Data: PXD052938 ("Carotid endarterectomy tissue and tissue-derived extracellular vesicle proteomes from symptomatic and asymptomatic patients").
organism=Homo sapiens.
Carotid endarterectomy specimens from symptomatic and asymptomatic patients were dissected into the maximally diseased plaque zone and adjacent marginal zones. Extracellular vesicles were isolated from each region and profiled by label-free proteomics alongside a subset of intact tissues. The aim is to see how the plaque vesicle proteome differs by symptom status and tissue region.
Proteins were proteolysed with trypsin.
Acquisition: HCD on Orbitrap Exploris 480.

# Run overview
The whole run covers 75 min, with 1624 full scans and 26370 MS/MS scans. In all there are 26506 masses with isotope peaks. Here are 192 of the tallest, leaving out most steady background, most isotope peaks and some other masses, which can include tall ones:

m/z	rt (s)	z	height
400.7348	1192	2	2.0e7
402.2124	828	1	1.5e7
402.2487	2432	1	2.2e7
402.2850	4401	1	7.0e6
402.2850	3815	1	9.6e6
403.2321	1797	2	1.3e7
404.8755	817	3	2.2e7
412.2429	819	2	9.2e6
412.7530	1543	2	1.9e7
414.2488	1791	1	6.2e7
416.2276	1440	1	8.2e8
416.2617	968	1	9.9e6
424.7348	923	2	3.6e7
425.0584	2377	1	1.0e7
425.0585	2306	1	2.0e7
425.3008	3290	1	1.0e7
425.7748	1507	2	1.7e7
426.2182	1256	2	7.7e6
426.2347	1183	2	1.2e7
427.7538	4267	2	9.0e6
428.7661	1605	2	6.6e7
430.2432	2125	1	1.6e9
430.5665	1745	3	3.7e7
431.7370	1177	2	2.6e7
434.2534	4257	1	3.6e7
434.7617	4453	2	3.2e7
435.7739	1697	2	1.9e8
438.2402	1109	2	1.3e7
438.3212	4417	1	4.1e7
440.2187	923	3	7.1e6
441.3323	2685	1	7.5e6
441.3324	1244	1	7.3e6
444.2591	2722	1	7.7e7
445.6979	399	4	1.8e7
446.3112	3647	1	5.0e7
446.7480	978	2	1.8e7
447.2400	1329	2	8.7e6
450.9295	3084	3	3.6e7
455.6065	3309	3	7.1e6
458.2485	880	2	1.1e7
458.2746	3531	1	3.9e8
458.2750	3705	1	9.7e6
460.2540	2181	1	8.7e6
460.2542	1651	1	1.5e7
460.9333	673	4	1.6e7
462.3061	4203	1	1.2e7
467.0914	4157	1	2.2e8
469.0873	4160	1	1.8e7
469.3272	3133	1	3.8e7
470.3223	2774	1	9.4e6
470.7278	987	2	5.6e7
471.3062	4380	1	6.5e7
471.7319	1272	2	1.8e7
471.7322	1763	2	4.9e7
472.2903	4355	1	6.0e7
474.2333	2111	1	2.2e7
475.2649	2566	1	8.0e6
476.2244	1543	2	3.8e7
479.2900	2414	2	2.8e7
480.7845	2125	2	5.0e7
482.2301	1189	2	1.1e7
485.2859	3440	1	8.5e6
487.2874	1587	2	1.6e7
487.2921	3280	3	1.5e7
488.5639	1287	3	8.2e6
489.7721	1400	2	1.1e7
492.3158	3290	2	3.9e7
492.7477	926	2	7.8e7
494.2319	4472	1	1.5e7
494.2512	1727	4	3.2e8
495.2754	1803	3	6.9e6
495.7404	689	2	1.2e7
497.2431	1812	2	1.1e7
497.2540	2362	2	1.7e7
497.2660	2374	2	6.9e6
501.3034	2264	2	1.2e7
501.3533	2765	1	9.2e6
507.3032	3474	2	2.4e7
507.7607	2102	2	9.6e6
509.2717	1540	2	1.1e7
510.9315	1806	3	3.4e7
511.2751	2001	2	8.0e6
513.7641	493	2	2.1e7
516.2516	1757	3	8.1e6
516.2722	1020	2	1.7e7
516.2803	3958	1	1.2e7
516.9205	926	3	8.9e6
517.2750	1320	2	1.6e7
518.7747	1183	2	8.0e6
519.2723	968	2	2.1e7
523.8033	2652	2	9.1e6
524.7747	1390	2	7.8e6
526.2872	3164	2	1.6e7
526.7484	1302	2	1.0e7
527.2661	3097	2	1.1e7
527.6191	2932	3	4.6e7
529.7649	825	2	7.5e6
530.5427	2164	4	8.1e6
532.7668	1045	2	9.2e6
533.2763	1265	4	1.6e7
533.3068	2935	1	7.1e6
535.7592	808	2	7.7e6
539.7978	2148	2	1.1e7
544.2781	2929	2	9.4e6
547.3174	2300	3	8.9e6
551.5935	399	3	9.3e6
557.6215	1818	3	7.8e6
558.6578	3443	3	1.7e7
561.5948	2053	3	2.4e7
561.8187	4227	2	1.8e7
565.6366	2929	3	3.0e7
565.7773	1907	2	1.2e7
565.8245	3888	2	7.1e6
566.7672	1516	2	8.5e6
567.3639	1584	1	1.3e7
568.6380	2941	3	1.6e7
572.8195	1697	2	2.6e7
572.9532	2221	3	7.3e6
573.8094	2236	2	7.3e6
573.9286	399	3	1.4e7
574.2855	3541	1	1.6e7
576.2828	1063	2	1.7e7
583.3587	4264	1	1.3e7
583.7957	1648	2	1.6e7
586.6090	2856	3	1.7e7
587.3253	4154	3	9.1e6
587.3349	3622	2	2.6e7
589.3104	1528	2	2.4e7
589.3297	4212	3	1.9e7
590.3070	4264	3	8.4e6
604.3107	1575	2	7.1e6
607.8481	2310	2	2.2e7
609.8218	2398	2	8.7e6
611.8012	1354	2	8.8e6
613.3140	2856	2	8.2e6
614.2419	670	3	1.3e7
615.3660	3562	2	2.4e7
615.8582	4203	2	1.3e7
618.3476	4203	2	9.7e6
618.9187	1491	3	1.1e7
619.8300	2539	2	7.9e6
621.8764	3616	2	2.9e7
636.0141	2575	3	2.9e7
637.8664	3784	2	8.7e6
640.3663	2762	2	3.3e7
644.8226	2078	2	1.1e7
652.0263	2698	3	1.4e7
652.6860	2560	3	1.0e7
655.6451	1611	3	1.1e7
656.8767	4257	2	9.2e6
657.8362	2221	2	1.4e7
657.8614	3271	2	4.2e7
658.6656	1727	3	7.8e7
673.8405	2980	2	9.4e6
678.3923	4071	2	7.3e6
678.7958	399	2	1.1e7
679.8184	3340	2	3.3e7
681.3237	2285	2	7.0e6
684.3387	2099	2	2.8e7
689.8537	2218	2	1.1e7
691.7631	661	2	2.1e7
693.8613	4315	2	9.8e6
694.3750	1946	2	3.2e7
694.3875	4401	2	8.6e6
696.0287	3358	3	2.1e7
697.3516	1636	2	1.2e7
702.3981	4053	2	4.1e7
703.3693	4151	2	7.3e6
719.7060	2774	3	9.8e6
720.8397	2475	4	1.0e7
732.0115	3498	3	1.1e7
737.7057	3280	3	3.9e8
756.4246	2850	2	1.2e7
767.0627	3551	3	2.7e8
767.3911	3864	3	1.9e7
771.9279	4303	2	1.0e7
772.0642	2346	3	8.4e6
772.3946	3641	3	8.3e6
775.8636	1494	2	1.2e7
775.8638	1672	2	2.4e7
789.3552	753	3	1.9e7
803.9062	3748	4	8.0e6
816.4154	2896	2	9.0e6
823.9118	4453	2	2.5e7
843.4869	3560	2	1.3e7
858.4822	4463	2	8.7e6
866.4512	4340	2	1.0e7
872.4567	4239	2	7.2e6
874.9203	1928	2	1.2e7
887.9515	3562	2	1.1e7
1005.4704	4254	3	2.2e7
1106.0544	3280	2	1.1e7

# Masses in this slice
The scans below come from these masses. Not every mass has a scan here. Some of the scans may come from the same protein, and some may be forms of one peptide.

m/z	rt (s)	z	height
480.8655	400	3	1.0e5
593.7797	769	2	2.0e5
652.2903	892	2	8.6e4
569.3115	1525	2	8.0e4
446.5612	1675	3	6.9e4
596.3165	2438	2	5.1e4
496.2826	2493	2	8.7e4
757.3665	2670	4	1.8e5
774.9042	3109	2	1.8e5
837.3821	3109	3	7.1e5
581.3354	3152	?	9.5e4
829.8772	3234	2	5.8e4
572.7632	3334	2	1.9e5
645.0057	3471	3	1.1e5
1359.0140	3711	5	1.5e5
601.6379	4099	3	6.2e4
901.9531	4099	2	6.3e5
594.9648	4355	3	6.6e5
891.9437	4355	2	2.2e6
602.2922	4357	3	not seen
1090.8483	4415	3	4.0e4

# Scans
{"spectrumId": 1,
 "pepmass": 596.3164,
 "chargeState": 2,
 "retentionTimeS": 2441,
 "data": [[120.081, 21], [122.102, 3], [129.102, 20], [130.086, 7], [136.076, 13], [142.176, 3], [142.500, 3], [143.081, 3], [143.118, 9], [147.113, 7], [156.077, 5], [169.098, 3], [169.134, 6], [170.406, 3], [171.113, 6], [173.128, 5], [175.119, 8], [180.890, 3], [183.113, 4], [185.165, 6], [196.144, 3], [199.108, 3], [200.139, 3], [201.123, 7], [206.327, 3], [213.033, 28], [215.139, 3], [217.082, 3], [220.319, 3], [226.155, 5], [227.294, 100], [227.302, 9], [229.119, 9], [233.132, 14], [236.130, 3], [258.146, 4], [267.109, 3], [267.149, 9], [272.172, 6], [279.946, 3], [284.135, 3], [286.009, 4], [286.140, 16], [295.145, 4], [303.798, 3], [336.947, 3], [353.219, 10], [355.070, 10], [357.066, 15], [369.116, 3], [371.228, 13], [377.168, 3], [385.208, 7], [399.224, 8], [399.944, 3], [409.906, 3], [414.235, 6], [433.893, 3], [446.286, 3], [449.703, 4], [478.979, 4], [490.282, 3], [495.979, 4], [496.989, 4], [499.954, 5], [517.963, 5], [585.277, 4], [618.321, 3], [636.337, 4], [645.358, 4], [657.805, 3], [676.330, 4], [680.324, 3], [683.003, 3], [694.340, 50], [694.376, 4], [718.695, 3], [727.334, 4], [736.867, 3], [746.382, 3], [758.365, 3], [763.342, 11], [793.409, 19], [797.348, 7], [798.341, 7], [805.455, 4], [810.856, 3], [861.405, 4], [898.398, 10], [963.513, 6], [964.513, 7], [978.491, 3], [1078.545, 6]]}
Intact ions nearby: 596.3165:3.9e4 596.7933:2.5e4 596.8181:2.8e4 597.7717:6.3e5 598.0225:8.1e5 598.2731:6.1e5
Call: LDGLVPSYAEK
Match confidence: 99%
Could also be: none close
Peak identities: 129.102 -> y1-H2O, 130.086 -> y1-NH3, 136.076 -> immonium Y, 147.113 -> y1, 201.123 -> a2, 229.119 -> b2, 258.146 -> a3, 286.140 -> b3, 371.228 -> a4, 385.208 -> internal DGLV, 399.224 -> b4, 676.330 -> y6-H2O, 694.340 -> y6, 793.409 -> y7, 963.513 -> y9, 964.513 -> y9+i, 1078.545 -> y10

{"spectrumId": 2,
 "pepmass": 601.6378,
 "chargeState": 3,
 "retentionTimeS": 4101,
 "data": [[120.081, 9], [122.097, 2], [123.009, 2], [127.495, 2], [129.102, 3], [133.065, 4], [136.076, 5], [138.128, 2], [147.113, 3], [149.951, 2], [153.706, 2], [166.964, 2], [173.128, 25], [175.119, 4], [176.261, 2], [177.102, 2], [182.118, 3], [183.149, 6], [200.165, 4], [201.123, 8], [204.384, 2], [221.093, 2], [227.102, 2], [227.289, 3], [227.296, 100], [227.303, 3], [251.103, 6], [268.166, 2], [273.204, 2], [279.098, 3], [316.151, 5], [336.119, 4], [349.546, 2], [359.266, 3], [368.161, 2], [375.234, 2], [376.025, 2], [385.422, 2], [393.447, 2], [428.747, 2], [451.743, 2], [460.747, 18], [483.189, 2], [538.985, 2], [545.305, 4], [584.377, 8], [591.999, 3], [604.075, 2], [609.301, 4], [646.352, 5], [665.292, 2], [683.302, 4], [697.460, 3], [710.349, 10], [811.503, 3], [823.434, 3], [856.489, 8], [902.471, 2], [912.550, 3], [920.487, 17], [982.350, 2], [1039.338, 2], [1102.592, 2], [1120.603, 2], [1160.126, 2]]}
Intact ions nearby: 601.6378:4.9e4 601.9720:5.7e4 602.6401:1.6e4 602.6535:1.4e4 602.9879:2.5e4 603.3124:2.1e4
Call: SLDYGFVTPLTSM[+15.9949]SIR
Match confidence: 99%
Could also be: none close
Peak identities: 120.081 -> immonium F, 136.076 -> immonium Y, 173.128 -> a2, 175.119 -> y1, 201.123 -> b2, 316.151 -> b3, 336.119 -> internal DYG, 368.161 -> internal YGF, 375.234 -> y3, 428.747 -> y8-CH4SO²⁺, 451.743 -> y8-H2O²⁺, 460.747 -> y8²⁺, 483.189 -> internal DYGF, 545.305 -> y5-CH4SO, 609.301 -> y5, 646.352 -> y6-CH4SO, 665.292 -> b6-H2O, 683.302 -> b6, 710.349 -> y6, 823.434 -> y7, 856.489 -> y8-CH4SO, 902.471 -> y8-H2O, 920.487 -> y8, 1102.592 -> y10-H2O, 1120.603 -> y10

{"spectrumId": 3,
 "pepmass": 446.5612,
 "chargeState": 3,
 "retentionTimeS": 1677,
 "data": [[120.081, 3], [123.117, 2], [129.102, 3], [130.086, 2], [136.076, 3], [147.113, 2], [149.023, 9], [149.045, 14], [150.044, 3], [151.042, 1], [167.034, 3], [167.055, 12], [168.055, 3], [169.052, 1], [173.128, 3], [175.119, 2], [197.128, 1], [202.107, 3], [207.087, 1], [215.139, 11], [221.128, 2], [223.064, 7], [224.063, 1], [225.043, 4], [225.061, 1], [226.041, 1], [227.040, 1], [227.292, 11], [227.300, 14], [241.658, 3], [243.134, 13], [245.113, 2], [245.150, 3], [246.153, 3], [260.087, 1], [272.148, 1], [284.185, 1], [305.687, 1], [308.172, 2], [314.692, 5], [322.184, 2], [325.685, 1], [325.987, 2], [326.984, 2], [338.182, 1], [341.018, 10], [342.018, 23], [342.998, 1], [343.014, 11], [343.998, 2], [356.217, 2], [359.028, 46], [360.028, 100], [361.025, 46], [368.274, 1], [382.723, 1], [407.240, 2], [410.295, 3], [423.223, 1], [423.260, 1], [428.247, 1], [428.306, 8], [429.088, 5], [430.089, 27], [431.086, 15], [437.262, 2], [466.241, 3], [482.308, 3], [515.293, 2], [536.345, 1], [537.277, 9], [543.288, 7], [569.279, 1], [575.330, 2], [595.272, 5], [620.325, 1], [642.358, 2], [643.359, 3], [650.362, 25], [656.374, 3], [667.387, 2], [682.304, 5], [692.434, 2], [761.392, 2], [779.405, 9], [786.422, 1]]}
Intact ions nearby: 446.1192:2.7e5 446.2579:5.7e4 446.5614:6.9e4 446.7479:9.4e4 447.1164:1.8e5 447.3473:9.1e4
Call: SIRGELSGDFEK
Match confidence: 85%
Could also be: none close
Peak identities: 120.081 -> immonium F, 129.102 -> y1-H2O, 130.086 -> y1-NH3, 147.113 -> y1, 173.128 -> a2, 272.148 -> b5²⁺, 423.223 -> y3, 515.293 -> a5, 543.288 -> b5, 569.279 -> y10²⁺, 595.272 -> y5, 656.374 -> b6, 682.304 -> y6

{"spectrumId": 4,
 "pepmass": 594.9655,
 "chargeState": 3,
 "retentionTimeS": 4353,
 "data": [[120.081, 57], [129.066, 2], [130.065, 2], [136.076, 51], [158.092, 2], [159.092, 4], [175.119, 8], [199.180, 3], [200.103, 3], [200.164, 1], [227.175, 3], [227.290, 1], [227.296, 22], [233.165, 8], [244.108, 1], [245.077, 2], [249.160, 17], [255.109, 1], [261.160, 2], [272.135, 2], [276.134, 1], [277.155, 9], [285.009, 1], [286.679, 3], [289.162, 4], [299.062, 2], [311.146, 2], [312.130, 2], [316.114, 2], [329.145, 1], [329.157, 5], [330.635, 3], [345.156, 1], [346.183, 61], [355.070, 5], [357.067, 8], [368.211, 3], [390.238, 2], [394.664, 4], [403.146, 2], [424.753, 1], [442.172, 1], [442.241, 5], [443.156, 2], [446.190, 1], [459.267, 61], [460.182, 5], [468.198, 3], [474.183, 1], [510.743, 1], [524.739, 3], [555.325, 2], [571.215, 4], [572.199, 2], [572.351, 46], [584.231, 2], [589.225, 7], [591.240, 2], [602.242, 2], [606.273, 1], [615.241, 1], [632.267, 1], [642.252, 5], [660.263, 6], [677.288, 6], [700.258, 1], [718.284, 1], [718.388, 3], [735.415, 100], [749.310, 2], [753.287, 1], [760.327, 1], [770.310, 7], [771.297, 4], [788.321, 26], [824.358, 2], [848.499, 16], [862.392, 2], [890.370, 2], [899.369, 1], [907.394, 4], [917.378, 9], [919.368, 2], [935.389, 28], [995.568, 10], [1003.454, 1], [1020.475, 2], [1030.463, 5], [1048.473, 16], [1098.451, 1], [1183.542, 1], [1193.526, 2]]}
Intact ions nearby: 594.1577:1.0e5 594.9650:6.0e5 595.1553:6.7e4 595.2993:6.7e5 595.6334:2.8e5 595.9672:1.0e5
Call: WGTDEAQFIYILGNR
Match confidence: 95%
Could also be: none close
Peak identities: 120.081 -> immonium F, 136.076 -> immonium Y, 158.092 -> y1-NH3, 159.092 -> immonium W, 175.119 -> y1, 199.180 -> internal IL-CO, 200.103 -> internal AQ, 227.175 -> internal IL, 233.165 -> internal FI-CO, 244.108 -> b2, 245.077 -> internal DE, 249.160 -> internal IY-CO, 261.160 -> internal FI, 272.135 -> y2-NH3, 276.134 -> internal QF, 277.155 -> internal IY, 286.679 -> y5²⁺, 289.162 -> y2, 316.114 -> internal DEA, 329.145 -> internal EAQ, 329.157 -> y3-NH3, 345.156 -> b3, 346.183 -> y3, 368.211 -> y6²⁺, 390.238 -> internal IYI, 403.146 -> internal GTDE, 424.753 -> y7²⁺, 442.172 -> b4-H2O, 442.241 -> y4-NH3, 459.267 -> y4, 460.182 -> b4, 555.325 -> y5-NH3, 571.215 -> b5-H2O, 572.351 -> y5, 589.225 -> b5, 632.267 -> a6, 642.252 -> b6-H2O, 660.263 -> b6, 718.388 -> y6-NH3, 735.415 -> y6, 760.327 -> a7, 770.310 -> b7-H2O, 771.297 -> b7-NH3, 788.321 -> b7, 848.499 -> y7, 907.394 -> a8, 917.378 -> b8-H2O, 935.389 -> b8, 995.568 -> y8, 1020.475 -> a9, 1030.463 -> b9-H2O, 1048.473 -> b9, 1193.526 -> b10-H2O

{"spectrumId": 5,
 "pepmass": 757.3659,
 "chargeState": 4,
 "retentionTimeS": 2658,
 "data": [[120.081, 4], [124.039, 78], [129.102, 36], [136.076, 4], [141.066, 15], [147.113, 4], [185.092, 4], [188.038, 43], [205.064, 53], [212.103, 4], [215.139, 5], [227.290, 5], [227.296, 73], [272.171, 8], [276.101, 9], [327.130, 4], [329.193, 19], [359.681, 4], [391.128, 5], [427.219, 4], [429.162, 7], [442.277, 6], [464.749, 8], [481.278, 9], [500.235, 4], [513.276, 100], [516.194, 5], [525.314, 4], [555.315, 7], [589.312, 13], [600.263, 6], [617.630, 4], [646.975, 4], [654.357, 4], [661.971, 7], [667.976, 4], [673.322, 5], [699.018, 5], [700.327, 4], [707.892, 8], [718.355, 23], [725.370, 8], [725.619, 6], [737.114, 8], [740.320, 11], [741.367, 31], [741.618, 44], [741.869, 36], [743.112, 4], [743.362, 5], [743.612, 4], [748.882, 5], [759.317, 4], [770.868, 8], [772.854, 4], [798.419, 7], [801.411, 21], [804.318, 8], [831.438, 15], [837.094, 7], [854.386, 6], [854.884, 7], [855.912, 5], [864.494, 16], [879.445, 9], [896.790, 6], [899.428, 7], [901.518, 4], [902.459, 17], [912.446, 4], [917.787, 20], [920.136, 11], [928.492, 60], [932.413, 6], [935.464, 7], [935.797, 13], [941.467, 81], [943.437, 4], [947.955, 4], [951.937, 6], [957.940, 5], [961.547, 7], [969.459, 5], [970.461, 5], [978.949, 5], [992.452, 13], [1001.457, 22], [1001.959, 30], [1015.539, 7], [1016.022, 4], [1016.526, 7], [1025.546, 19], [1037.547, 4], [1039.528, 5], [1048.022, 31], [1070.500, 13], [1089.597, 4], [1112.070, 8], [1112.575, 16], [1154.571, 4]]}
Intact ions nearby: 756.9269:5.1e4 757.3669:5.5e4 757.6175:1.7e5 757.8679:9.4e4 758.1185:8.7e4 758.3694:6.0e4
Call: GM[+15.9949]ADQDGLKPTIDKPSEDSPPLEM[+15.9949]LGPR
Match confidence: 99%
Could also be: none close
Peak identities: 141.066 -> b2-CH4SO, 185.092 -> internal PS, 205.064 -> b2, 212.103 -> b3-CH4SO, 215.139 -> internal TI, 272.171 -> y2, 276.101 -> b3, 327.130 -> b4-CH4SO, 329.193 -> y3, 359.681 -> y6²⁺, 391.128 -> b4, 427.219 -> internal PTID, 429.162 -> internal PSED, 442.277 -> y4, 464.749 -> y8²⁺, 481.278 -> y9-CH4SO²⁺, 513.276 -> y9²⁺, 516.194 -> internal PSEDS, 525.314 -> y5-CH4SO, 555.315 -> internal PTIDK, 589.312 -> y5, 654.357 -> y6-CH4SO, 667.976 -> b19³⁺, 699.018 -> y19³⁺, 700.327 -> b20³⁺, 718.355 -> y6, 740.320 -> b8-CH4SO, 741.367 -> precursor-CH4SO⁴⁺, 741.618 -> precursor-CH4SO⁴⁺+i, 741.869 -> precursor-CH4SO⁴⁺+2i, 743.112 -> y27⁴⁺, 743.362 -> y27⁴⁺+i, 743.612 -> y27⁴⁺+2i, 770.868 -> y14²⁺, 798.419 -> y22³⁺, 804.318 -> b8, 831.438 -> y7, 864.494 -> y8-CH4SO, 879.445 -> y24³⁺, 917.787 -> y25³⁺, 928.492 -> y8, 932.413 -> b9, 941.467 -> y26³⁺, 957.940 -> b18²⁺, 961.547 -> y9-CH4SO, 992.452 -> b19-H2O²⁺, 1001.457 -> b19²⁺, 1001.959 -> b19²⁺+i, 1016.022 -> y19-CH4SO²⁺, 1016.526 -> y19-CH4SO²⁺+i, 1025.546 -> y9, 1048.022 -> y19²⁺, 1112.070 -> y20²⁺, 1112.575 -> y10

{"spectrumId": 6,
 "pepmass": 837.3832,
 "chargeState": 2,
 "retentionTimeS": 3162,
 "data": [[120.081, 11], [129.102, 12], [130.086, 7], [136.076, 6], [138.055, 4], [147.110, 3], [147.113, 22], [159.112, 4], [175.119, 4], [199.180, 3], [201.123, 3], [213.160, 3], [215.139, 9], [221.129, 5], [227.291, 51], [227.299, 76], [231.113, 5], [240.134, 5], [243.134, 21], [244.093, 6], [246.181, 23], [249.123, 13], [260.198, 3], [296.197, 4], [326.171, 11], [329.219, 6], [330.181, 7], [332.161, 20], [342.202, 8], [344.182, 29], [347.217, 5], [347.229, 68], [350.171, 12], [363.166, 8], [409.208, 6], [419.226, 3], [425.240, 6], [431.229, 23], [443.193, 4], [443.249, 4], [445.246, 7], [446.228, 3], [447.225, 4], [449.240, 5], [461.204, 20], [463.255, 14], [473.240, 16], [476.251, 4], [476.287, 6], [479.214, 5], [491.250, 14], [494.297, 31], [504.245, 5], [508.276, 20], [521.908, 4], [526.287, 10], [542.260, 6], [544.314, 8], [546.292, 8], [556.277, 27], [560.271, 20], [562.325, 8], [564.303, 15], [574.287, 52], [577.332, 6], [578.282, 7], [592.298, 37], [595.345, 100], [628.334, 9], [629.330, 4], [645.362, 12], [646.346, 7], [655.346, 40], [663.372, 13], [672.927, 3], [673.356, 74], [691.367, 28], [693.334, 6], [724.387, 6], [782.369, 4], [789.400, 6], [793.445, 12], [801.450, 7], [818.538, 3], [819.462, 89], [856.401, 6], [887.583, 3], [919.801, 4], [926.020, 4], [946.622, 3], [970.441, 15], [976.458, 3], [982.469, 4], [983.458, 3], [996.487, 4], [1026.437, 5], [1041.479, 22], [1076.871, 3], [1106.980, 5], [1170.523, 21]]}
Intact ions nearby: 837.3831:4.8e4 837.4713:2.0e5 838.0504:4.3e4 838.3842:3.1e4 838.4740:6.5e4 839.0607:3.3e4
Call: AGDFLEANYM[+31.9898]NLQR
Match confidence: 40%
Could also be: none close
Peak identities: 120.081 -> immonium F, 136.076 -> immonium Y, 175.119 -> y1, 244.093 -> b3, 476.251 -> a5, 504.245 -> b5, 693.334 -> y5, 856.401 -> y6, 970.441 -> y7, 1041.479 -> y8, 1170.523 -> y9

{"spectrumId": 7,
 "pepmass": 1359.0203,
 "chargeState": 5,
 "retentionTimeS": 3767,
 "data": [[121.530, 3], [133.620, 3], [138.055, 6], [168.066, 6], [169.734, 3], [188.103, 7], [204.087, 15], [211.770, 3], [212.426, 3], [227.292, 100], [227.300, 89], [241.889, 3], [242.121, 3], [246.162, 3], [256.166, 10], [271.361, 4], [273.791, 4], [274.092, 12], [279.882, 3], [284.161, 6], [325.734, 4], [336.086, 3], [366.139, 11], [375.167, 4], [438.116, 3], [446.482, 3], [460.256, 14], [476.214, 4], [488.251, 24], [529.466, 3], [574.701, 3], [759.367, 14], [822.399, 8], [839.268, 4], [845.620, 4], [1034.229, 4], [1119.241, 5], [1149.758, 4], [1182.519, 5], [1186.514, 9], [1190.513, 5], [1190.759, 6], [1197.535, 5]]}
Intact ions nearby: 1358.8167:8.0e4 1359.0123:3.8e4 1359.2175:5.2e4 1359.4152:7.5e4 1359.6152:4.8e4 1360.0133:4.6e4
Call: unknown

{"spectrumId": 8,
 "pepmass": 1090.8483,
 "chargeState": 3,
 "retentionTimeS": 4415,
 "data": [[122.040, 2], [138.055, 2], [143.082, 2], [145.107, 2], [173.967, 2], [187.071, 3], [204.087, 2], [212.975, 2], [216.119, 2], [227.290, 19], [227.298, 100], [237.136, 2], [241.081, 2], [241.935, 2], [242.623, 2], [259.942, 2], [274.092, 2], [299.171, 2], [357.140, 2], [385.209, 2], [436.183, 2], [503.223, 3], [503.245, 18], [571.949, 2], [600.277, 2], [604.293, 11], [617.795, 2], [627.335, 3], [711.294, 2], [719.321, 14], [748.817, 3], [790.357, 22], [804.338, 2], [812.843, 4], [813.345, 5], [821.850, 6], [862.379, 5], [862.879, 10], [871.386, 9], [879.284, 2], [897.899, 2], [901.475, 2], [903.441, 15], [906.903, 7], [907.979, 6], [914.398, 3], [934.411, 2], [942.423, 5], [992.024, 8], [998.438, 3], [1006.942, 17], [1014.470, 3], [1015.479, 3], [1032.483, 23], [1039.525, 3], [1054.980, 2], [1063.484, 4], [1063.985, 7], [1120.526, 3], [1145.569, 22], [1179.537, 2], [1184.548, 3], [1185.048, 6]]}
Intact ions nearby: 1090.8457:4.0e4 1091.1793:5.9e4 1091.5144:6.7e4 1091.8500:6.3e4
Call: EEGGENLDQAREDAQVAAEILEIADTPSGDK
Match confidence: 90%
Could also be: none close
Peak identities: 143.082 -> internal AA, 187.071 -> internal EG, 241.081 -> b2-H2O, 299.171 -> internal AQV, 357.140 -> internal PSGD, 385.209 -> internal AAEI, 503.245 -> y5, 604.293 -> y6, 711.294 -> b7-H2O, 719.321 -> y7, 748.817 -> b14-H2O²⁺, 790.357 -> y8, 812.843 -> b15-H2O²⁺, 813.345 -> b15-H2O²⁺+i, 821.850 -> b15²⁺, 862.379 -> b16-H2O²⁺, 862.879 -> b16-NH3²⁺, 871.386 -> b16²⁺, 897.899 -> b17-H2O²⁺, 903.441 -> y9, 906.903 -> b17²⁺, 942.423 -> b18²⁺, 998.438 -> b19-NH3²⁺, 1006.942 -> b19²⁺, 1014.470 -> y10-H2O, 1015.479 -> y10-H2O+i, 1032.483 -> y10, 1054.980 -> b20-NH3²⁺, 1063.484 -> b20²⁺, 1063.985 -> b20²⁺+i, 1145.569 -> y11, 1184.548 -> b22²⁺, 1185.048 -> b22²⁺+i

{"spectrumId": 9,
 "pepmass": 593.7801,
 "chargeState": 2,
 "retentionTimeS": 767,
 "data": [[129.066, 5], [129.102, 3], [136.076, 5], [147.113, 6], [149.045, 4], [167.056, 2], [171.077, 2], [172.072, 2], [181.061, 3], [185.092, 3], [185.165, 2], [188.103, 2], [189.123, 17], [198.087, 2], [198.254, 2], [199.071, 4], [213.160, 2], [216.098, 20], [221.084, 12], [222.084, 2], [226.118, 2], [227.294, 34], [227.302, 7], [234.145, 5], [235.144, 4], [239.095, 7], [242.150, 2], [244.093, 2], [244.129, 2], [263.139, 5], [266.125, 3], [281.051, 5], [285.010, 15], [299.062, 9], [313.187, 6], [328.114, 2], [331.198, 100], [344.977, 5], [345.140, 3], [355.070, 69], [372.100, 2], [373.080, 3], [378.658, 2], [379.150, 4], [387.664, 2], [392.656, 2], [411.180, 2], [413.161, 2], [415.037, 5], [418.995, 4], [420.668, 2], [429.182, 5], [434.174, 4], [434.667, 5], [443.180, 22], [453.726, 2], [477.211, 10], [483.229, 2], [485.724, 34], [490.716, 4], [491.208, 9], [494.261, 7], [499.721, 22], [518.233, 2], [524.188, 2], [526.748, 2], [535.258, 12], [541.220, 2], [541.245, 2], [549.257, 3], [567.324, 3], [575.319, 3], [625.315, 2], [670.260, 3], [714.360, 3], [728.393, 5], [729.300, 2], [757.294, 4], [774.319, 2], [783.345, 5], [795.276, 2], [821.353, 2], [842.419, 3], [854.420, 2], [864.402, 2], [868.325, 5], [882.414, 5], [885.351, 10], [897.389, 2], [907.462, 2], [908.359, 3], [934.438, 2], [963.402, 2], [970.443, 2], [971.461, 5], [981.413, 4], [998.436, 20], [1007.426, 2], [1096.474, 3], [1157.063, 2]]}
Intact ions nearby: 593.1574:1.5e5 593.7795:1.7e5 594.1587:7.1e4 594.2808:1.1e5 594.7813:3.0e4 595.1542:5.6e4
Call: TNEQM[+15.9949]HQLVA
Match confidence: 99%
Could also be: none close
Peak identities: 188.103 -> a2, 189.123 -> y2, 198.087 -> b2-H2O, 199.071 -> b2-NH3, 216.098 -> b2, 328.114 -> b3-NH3, 345.140 -> b3, 379.150 -> b6²⁺, 413.161 -> internal QM[+15.9949]H, 434.174 -> b7-H2O²⁺, 434.667 -> b7-NH3²⁺, 443.180 -> b7²⁺, 490.716 -> b8-H2O²⁺, 491.208 -> b8-NH3²⁺, 499.721 -> b8²⁺, 541.220 -> internal QM[+15.9949]HQ, 549.257 -> b9²⁺, 567.324 -> y5, 714.360 -> y6, 729.300 -> a6, 757.294 -> b6, 821.353 -> b7-CH4SO, 842.419 -> y7, 868.325 -> b7-NH3, 885.351 -> b7, 907.462 -> y8-CH4SO, 934.438 -> b8-CH4SO, 970.443 -> a8, 971.461 -> y8, 981.413 -> b8-NH3, 998.436 -> b8

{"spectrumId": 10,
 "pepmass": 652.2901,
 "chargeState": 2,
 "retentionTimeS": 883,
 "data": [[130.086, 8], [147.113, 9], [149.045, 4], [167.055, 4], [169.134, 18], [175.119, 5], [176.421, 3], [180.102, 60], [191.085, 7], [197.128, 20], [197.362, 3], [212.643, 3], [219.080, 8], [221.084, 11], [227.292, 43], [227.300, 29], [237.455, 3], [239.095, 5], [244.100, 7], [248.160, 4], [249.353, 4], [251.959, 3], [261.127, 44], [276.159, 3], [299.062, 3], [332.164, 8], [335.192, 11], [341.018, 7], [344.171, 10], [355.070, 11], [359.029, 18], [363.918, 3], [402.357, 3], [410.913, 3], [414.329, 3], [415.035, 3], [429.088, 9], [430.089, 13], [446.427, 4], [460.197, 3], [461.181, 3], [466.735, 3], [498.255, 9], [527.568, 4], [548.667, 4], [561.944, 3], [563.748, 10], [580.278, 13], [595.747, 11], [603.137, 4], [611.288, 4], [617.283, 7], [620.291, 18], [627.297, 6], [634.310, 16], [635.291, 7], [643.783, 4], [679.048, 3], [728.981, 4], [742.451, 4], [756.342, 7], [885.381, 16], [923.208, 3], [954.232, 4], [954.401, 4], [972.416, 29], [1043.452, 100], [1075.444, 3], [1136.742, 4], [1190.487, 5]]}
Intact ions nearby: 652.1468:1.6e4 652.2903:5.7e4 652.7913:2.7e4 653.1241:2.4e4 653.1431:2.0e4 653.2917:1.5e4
Call: LM[+15.9949]ASEEEYSTK
Match confidence: 99%
Could also be: none close
Peak identities: 130.086 -> y1-NH3, 147.113 -> y1, 197.128 -> b2-CH4SO, 248.160 -> y2, 261.127 -> b2, 332.164 -> b3, 335.192 -> y3, 498.255 -> y4, 563.748 -> y10-CH4SO²⁺, 595.747 -> y10²⁺, 620.291 -> precursor-CH4SO²⁺, 627.297 -> y5, 756.342 -> y6, 885.381 -> y7, 954.401 -> y8-H2O, 972.416 -> y8, 1043.452 -> y9, 1190.487 -> y10

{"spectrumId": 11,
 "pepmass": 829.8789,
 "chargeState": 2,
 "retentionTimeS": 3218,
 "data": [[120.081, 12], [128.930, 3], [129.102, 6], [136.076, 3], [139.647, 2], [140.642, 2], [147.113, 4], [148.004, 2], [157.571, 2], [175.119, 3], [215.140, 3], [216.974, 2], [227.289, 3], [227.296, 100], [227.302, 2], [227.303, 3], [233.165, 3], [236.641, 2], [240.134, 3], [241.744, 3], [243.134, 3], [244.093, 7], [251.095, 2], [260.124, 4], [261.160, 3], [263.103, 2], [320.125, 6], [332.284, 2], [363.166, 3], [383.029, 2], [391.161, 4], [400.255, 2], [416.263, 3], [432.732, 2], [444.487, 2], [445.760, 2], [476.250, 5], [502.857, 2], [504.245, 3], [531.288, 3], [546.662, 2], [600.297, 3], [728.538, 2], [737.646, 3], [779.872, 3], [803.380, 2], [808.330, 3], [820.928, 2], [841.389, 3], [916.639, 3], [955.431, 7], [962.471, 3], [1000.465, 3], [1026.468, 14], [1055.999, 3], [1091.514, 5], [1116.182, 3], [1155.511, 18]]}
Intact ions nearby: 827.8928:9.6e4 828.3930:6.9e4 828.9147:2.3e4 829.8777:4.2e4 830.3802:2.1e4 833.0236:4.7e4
Call: AGDFLEANYM[+15.9949]N[+0.9840]LQR
Match confidence: 95%
Could also be: none close
Peak identities: 120.081 -> immonium F, 136.076 -> immonium Y, 175.119 -> y1, 244.093 -> b3, 320.125 -> internal GDF, 363.166 -> a4, 391.161 -> b4, 416.263 -> y3, 476.250 -> a5, 504.245 -> b5, 531.288 -> y4, 841.389 -> y6, 955.431 -> y7, 962.471 -> y8-CH4SO, 1026.468 -> y8, 1091.514 -> y9-CH4SO, 1155.511 -> y9

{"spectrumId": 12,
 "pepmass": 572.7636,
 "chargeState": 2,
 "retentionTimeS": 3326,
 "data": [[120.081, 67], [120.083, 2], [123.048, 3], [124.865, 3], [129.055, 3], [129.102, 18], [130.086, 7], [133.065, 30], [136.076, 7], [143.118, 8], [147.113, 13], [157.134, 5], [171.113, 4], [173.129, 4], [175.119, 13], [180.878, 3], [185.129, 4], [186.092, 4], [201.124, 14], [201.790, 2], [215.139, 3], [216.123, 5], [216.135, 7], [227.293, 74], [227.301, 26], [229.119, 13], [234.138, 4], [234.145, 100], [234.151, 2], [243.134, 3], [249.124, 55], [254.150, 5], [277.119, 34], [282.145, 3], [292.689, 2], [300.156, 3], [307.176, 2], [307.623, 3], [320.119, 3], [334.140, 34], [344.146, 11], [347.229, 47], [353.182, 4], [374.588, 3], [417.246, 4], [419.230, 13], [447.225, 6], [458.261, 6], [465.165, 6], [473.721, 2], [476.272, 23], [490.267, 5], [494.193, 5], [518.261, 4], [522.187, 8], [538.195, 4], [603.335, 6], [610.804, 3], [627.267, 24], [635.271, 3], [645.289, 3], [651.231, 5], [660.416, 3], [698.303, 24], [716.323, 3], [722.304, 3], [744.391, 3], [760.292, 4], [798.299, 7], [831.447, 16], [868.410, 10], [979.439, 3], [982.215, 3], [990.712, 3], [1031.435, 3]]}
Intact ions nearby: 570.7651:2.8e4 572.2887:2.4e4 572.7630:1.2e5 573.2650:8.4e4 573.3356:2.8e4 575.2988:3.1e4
Call: FEGIAC[+47.9847]EISK
Match confidence: 90%
Could also be: none close
Peak identities: 120.081 -> immonium F, 129.102 -> y1-H2O, 130.086 -> y1-NH3, 143.118 -> internal GI-CO, 147.113 -> y1, 157.134 -> internal IA-CO, 171.113 -> internal GI, 173.129 -> internal IS-CO, 185.129 -> internal IA, 201.124 -> internal IS, 215.139 -> internal EI-CO, 216.135 -> y2-H2O, 234.145 -> y2, 243.134 -> internal EI, 249.124 -> a2, 277.119 -> b2, 282.145 -> internal EGI-H2O, 300.156 -> internal EGI, 334.140 -> b3, 347.229 -> y3, 419.230 -> a4, 447.225 -> b4, 458.261 -> y4-H2O, 465.165 -> internal IAC[+47.9847]E, 476.272 -> y4, 490.267 -> a5, 518.261 -> b5, 627.267 -> y5, 698.303 -> y6, 798.299 -> b7, 868.410 -> y8, 979.439 -> y9-H2O

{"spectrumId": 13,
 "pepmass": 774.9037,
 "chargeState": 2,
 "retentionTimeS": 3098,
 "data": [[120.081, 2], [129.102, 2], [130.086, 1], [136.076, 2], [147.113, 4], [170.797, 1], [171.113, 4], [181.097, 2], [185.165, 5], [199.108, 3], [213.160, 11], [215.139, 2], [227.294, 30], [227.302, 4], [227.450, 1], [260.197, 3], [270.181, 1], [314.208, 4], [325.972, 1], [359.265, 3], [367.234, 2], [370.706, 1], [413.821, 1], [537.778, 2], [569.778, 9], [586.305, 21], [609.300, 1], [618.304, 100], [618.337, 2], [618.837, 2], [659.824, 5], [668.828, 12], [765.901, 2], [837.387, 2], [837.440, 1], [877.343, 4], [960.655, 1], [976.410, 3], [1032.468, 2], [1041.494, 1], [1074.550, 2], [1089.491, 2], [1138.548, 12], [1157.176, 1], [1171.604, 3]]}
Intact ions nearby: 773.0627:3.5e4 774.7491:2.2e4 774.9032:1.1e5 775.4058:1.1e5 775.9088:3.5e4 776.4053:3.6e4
Call: VLTPPM[+15.9949]GTVM[+31.9898]DVLK
Match confidence: 85%
Could also be: none close
Peak identities: 129.102 -> y1-H2O, 130.086 -> y1-NH3, 147.113 -> y1, 171.113 -> internal TP-CO, 181.097 -> internal TP-H2O, 185.165 -> a2, 199.108 -> internal TP, 213.160 -> b2, 215.139 -> internal LT, 260.197 -> y2, 314.208 -> b3, 359.265 -> y3, 537.778 -> y10-CH4SO²⁺, 569.778 -> y10²⁺, 586.305 -> y11-CH4SO²⁺, 609.300 -> y11-H2O²⁺, 618.304 -> y11²⁺, 659.824 -> y12-H2O²⁺, 668.828 -> y12²⁺, 765.901 -> precursor-H2O²⁺, 837.440 -> y7, 1041.494 -> y9, 1074.550 -> y10-CH4SO, 1138.548 -> y10, 1171.604 -> y11-CH4SO

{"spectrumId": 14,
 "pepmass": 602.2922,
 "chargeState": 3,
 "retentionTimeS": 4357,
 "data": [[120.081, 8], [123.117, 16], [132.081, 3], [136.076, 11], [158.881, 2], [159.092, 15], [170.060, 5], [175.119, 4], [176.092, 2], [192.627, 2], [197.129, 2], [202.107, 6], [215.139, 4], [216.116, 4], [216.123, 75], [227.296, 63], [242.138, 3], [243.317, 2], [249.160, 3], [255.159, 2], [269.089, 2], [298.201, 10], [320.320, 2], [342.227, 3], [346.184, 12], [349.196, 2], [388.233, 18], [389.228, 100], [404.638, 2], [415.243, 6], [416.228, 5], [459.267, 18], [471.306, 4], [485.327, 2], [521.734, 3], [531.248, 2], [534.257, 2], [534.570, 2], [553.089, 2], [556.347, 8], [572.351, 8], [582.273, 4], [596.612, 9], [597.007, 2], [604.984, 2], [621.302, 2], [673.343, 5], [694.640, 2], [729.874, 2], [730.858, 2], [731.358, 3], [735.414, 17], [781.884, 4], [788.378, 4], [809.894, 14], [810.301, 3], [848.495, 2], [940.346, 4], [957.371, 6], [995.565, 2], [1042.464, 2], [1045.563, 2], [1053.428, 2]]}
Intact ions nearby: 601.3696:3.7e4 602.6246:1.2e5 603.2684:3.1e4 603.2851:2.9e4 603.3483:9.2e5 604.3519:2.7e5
Relative to scan 4, this peptide measures about 21.98 Da heavier. Shared peaks include that scan's y1, y3, y4, y5, y6, y7 and y8. Moved by the same mass: scan 4's b7 to 810.301, b8 to 957.371.
Call: WGTDEAQFIYILGNR plus a sodium ion in place of a proton (+21.982 Da), site not determined
Match confidence: 90%
Could also be: none close
Peak identities: 120.081 -> immonium F, 136.076 -> immonium Y, 159.092 -> immonium W, 175.119 -> y1, 346.184 -> y3, 459.267 -> y4, 572.351 -> y5, 596.612 -> precursor-NH3³⁺, 673.343 -> y11²⁺, 730.858 -> y12²⁺, 731.358 -> y12²⁺+i, 735.414 -> y6, 809.894 -> y14²⁺, 810.301 -> b7, 848.495 -> y7, 940.346 -> b8-NH3, 957.371 -> b8, 995.565 -> y8, 1053.428 -> b9-NH3

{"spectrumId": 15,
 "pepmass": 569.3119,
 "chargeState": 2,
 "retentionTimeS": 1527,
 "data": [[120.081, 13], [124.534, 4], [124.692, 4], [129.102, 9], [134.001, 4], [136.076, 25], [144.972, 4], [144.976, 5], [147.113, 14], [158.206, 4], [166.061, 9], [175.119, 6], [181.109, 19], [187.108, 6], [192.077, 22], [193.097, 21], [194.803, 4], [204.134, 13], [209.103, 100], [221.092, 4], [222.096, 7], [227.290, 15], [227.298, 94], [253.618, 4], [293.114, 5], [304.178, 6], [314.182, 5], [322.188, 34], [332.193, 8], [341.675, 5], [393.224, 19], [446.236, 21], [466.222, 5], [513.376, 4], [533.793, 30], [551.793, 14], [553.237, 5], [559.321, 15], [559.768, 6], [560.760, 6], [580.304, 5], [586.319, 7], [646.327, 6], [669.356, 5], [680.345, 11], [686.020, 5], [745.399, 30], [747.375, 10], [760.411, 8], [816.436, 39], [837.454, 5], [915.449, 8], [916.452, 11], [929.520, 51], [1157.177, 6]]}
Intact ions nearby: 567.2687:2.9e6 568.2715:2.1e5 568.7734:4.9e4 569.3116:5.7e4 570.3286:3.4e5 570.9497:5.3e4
Call: AHLAWLNQGK
Match confidence: 99%
Could also be: none close
Peak identities: 129.102 -> y1-H2O, 147.113 -> y1, 181.109 -> a2, 187.108 -> y2-NH3, 204.134 -> y2, 209.103 -> b2, 304.178 -> b3-H2O, 314.182 -> y3-H2O, 322.188 -> b3, 332.193 -> y3, 393.224 -> b4, 446.236 -> y4, 533.793 -> y9²⁺, 559.321 -> y5, 745.399 -> y6, 816.436 -> y7, 929.520 -> y8

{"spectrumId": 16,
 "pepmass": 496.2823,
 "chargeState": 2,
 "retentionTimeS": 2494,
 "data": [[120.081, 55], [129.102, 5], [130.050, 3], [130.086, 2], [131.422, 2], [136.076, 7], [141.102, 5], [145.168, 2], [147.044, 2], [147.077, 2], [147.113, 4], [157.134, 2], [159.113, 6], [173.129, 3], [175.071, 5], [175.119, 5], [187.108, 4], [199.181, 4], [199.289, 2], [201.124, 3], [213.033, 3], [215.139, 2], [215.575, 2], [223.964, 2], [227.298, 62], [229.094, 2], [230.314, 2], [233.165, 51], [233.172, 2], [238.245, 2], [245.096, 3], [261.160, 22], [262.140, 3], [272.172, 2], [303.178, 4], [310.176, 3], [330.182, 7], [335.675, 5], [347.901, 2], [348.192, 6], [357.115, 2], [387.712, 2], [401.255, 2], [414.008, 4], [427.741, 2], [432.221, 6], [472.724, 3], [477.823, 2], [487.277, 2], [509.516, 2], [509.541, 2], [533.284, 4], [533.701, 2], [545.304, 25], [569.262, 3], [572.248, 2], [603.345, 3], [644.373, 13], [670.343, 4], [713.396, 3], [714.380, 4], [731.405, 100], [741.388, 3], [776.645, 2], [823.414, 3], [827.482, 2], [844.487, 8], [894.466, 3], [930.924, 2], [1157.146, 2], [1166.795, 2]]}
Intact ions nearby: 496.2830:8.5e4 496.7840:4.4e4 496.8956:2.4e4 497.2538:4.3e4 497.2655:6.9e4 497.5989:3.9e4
Call: FLSVLERQ
Match confidence: 99%
Could also be: none close
Peak identities: 120.081 -> immonium F, 130.050 -> y1-NH3, 147.077 -> y1, 159.113 -> internal SV-CO, 173.129 -> internal LS-CO, 187.108 -> internal SV, 201.124 -> internal LS, 233.165 -> a2, 261.160 -> b2, 303.178 -> y2, 330.182 -> b3-H2O, 348.192 -> b3, 432.221 -> y3, 487.277 -> precursor-H2O²⁺, 545.304 -> y4, 644.373 -> y5, 713.396 -> y6-H2O, 714.380 -> y6-NH3, 731.405 -> y6, 827.482 -> b7-H2O, 844.487 -> y7

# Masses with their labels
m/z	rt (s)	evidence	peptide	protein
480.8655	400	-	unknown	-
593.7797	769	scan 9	TNEQM[+15.9949]HQLVA	ANXA6
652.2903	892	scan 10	LM[+15.9949]ASEEEYSTK	TPM2 (or a close relative)
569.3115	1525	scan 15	AHLAWLNQGK	ART4
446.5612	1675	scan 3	SIRGELSGDFEK	ANXA6
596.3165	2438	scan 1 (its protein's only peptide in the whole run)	LDGLVPSYAEK	ANTXR2 (rests on one peptide)
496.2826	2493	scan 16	FLSVLERQ	EPHX1
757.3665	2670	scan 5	GM[+15.9949]ADQDGLKPTIDKPSEDSPPLEM[+15.9949]LGPR	ITIH1
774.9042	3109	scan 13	VLTPPM[+15.9949]GTVM[+31.9898]DVLK	TGFBI
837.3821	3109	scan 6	AGDFLEANYM[+31.9898]NLQR (only a guess)	C3, if the peptide is right
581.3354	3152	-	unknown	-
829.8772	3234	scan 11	AGDFLEANYM[+15.9949]N[+0.9840]LQR	C3
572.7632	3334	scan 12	FEGIAC[+47.9847]EISK	C9
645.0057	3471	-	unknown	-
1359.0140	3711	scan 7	unknown	-
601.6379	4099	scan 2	SLDYGFVTPLTSM[+15.9949]SIR	ITIH1
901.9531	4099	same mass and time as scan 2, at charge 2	SLDYGFVTPLTSM[+15.9949]SIR	ITIH1
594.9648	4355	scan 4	WGTDEAQFIYILGNR	ANXA6
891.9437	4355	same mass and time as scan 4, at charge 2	WGTDEAQFIYILGNR	ANXA6
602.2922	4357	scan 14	WGTDEAQFIYILGNR plus a sodium ion in place of a proton (+21.982 Da), site not determined	ANXA6
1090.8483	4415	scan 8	EEGGENLDQAREDAQVAAEILEIADTPSGDK	ANXA6

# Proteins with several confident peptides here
- Scans 2 and 5: 2 peptides of Inter-alpha-trypsin inhibitor heavy chain H1 (ITIH1, P19827). These scans cover residues 597-640 of its 911 residues.
- Scans 3, 4, 8, 9 and 14: 4 peptides of Annexin A6 (ANXA6, P08133). These scans cover residues 123-132, 192-206, 229-240 and 510-540 of its 673 residues.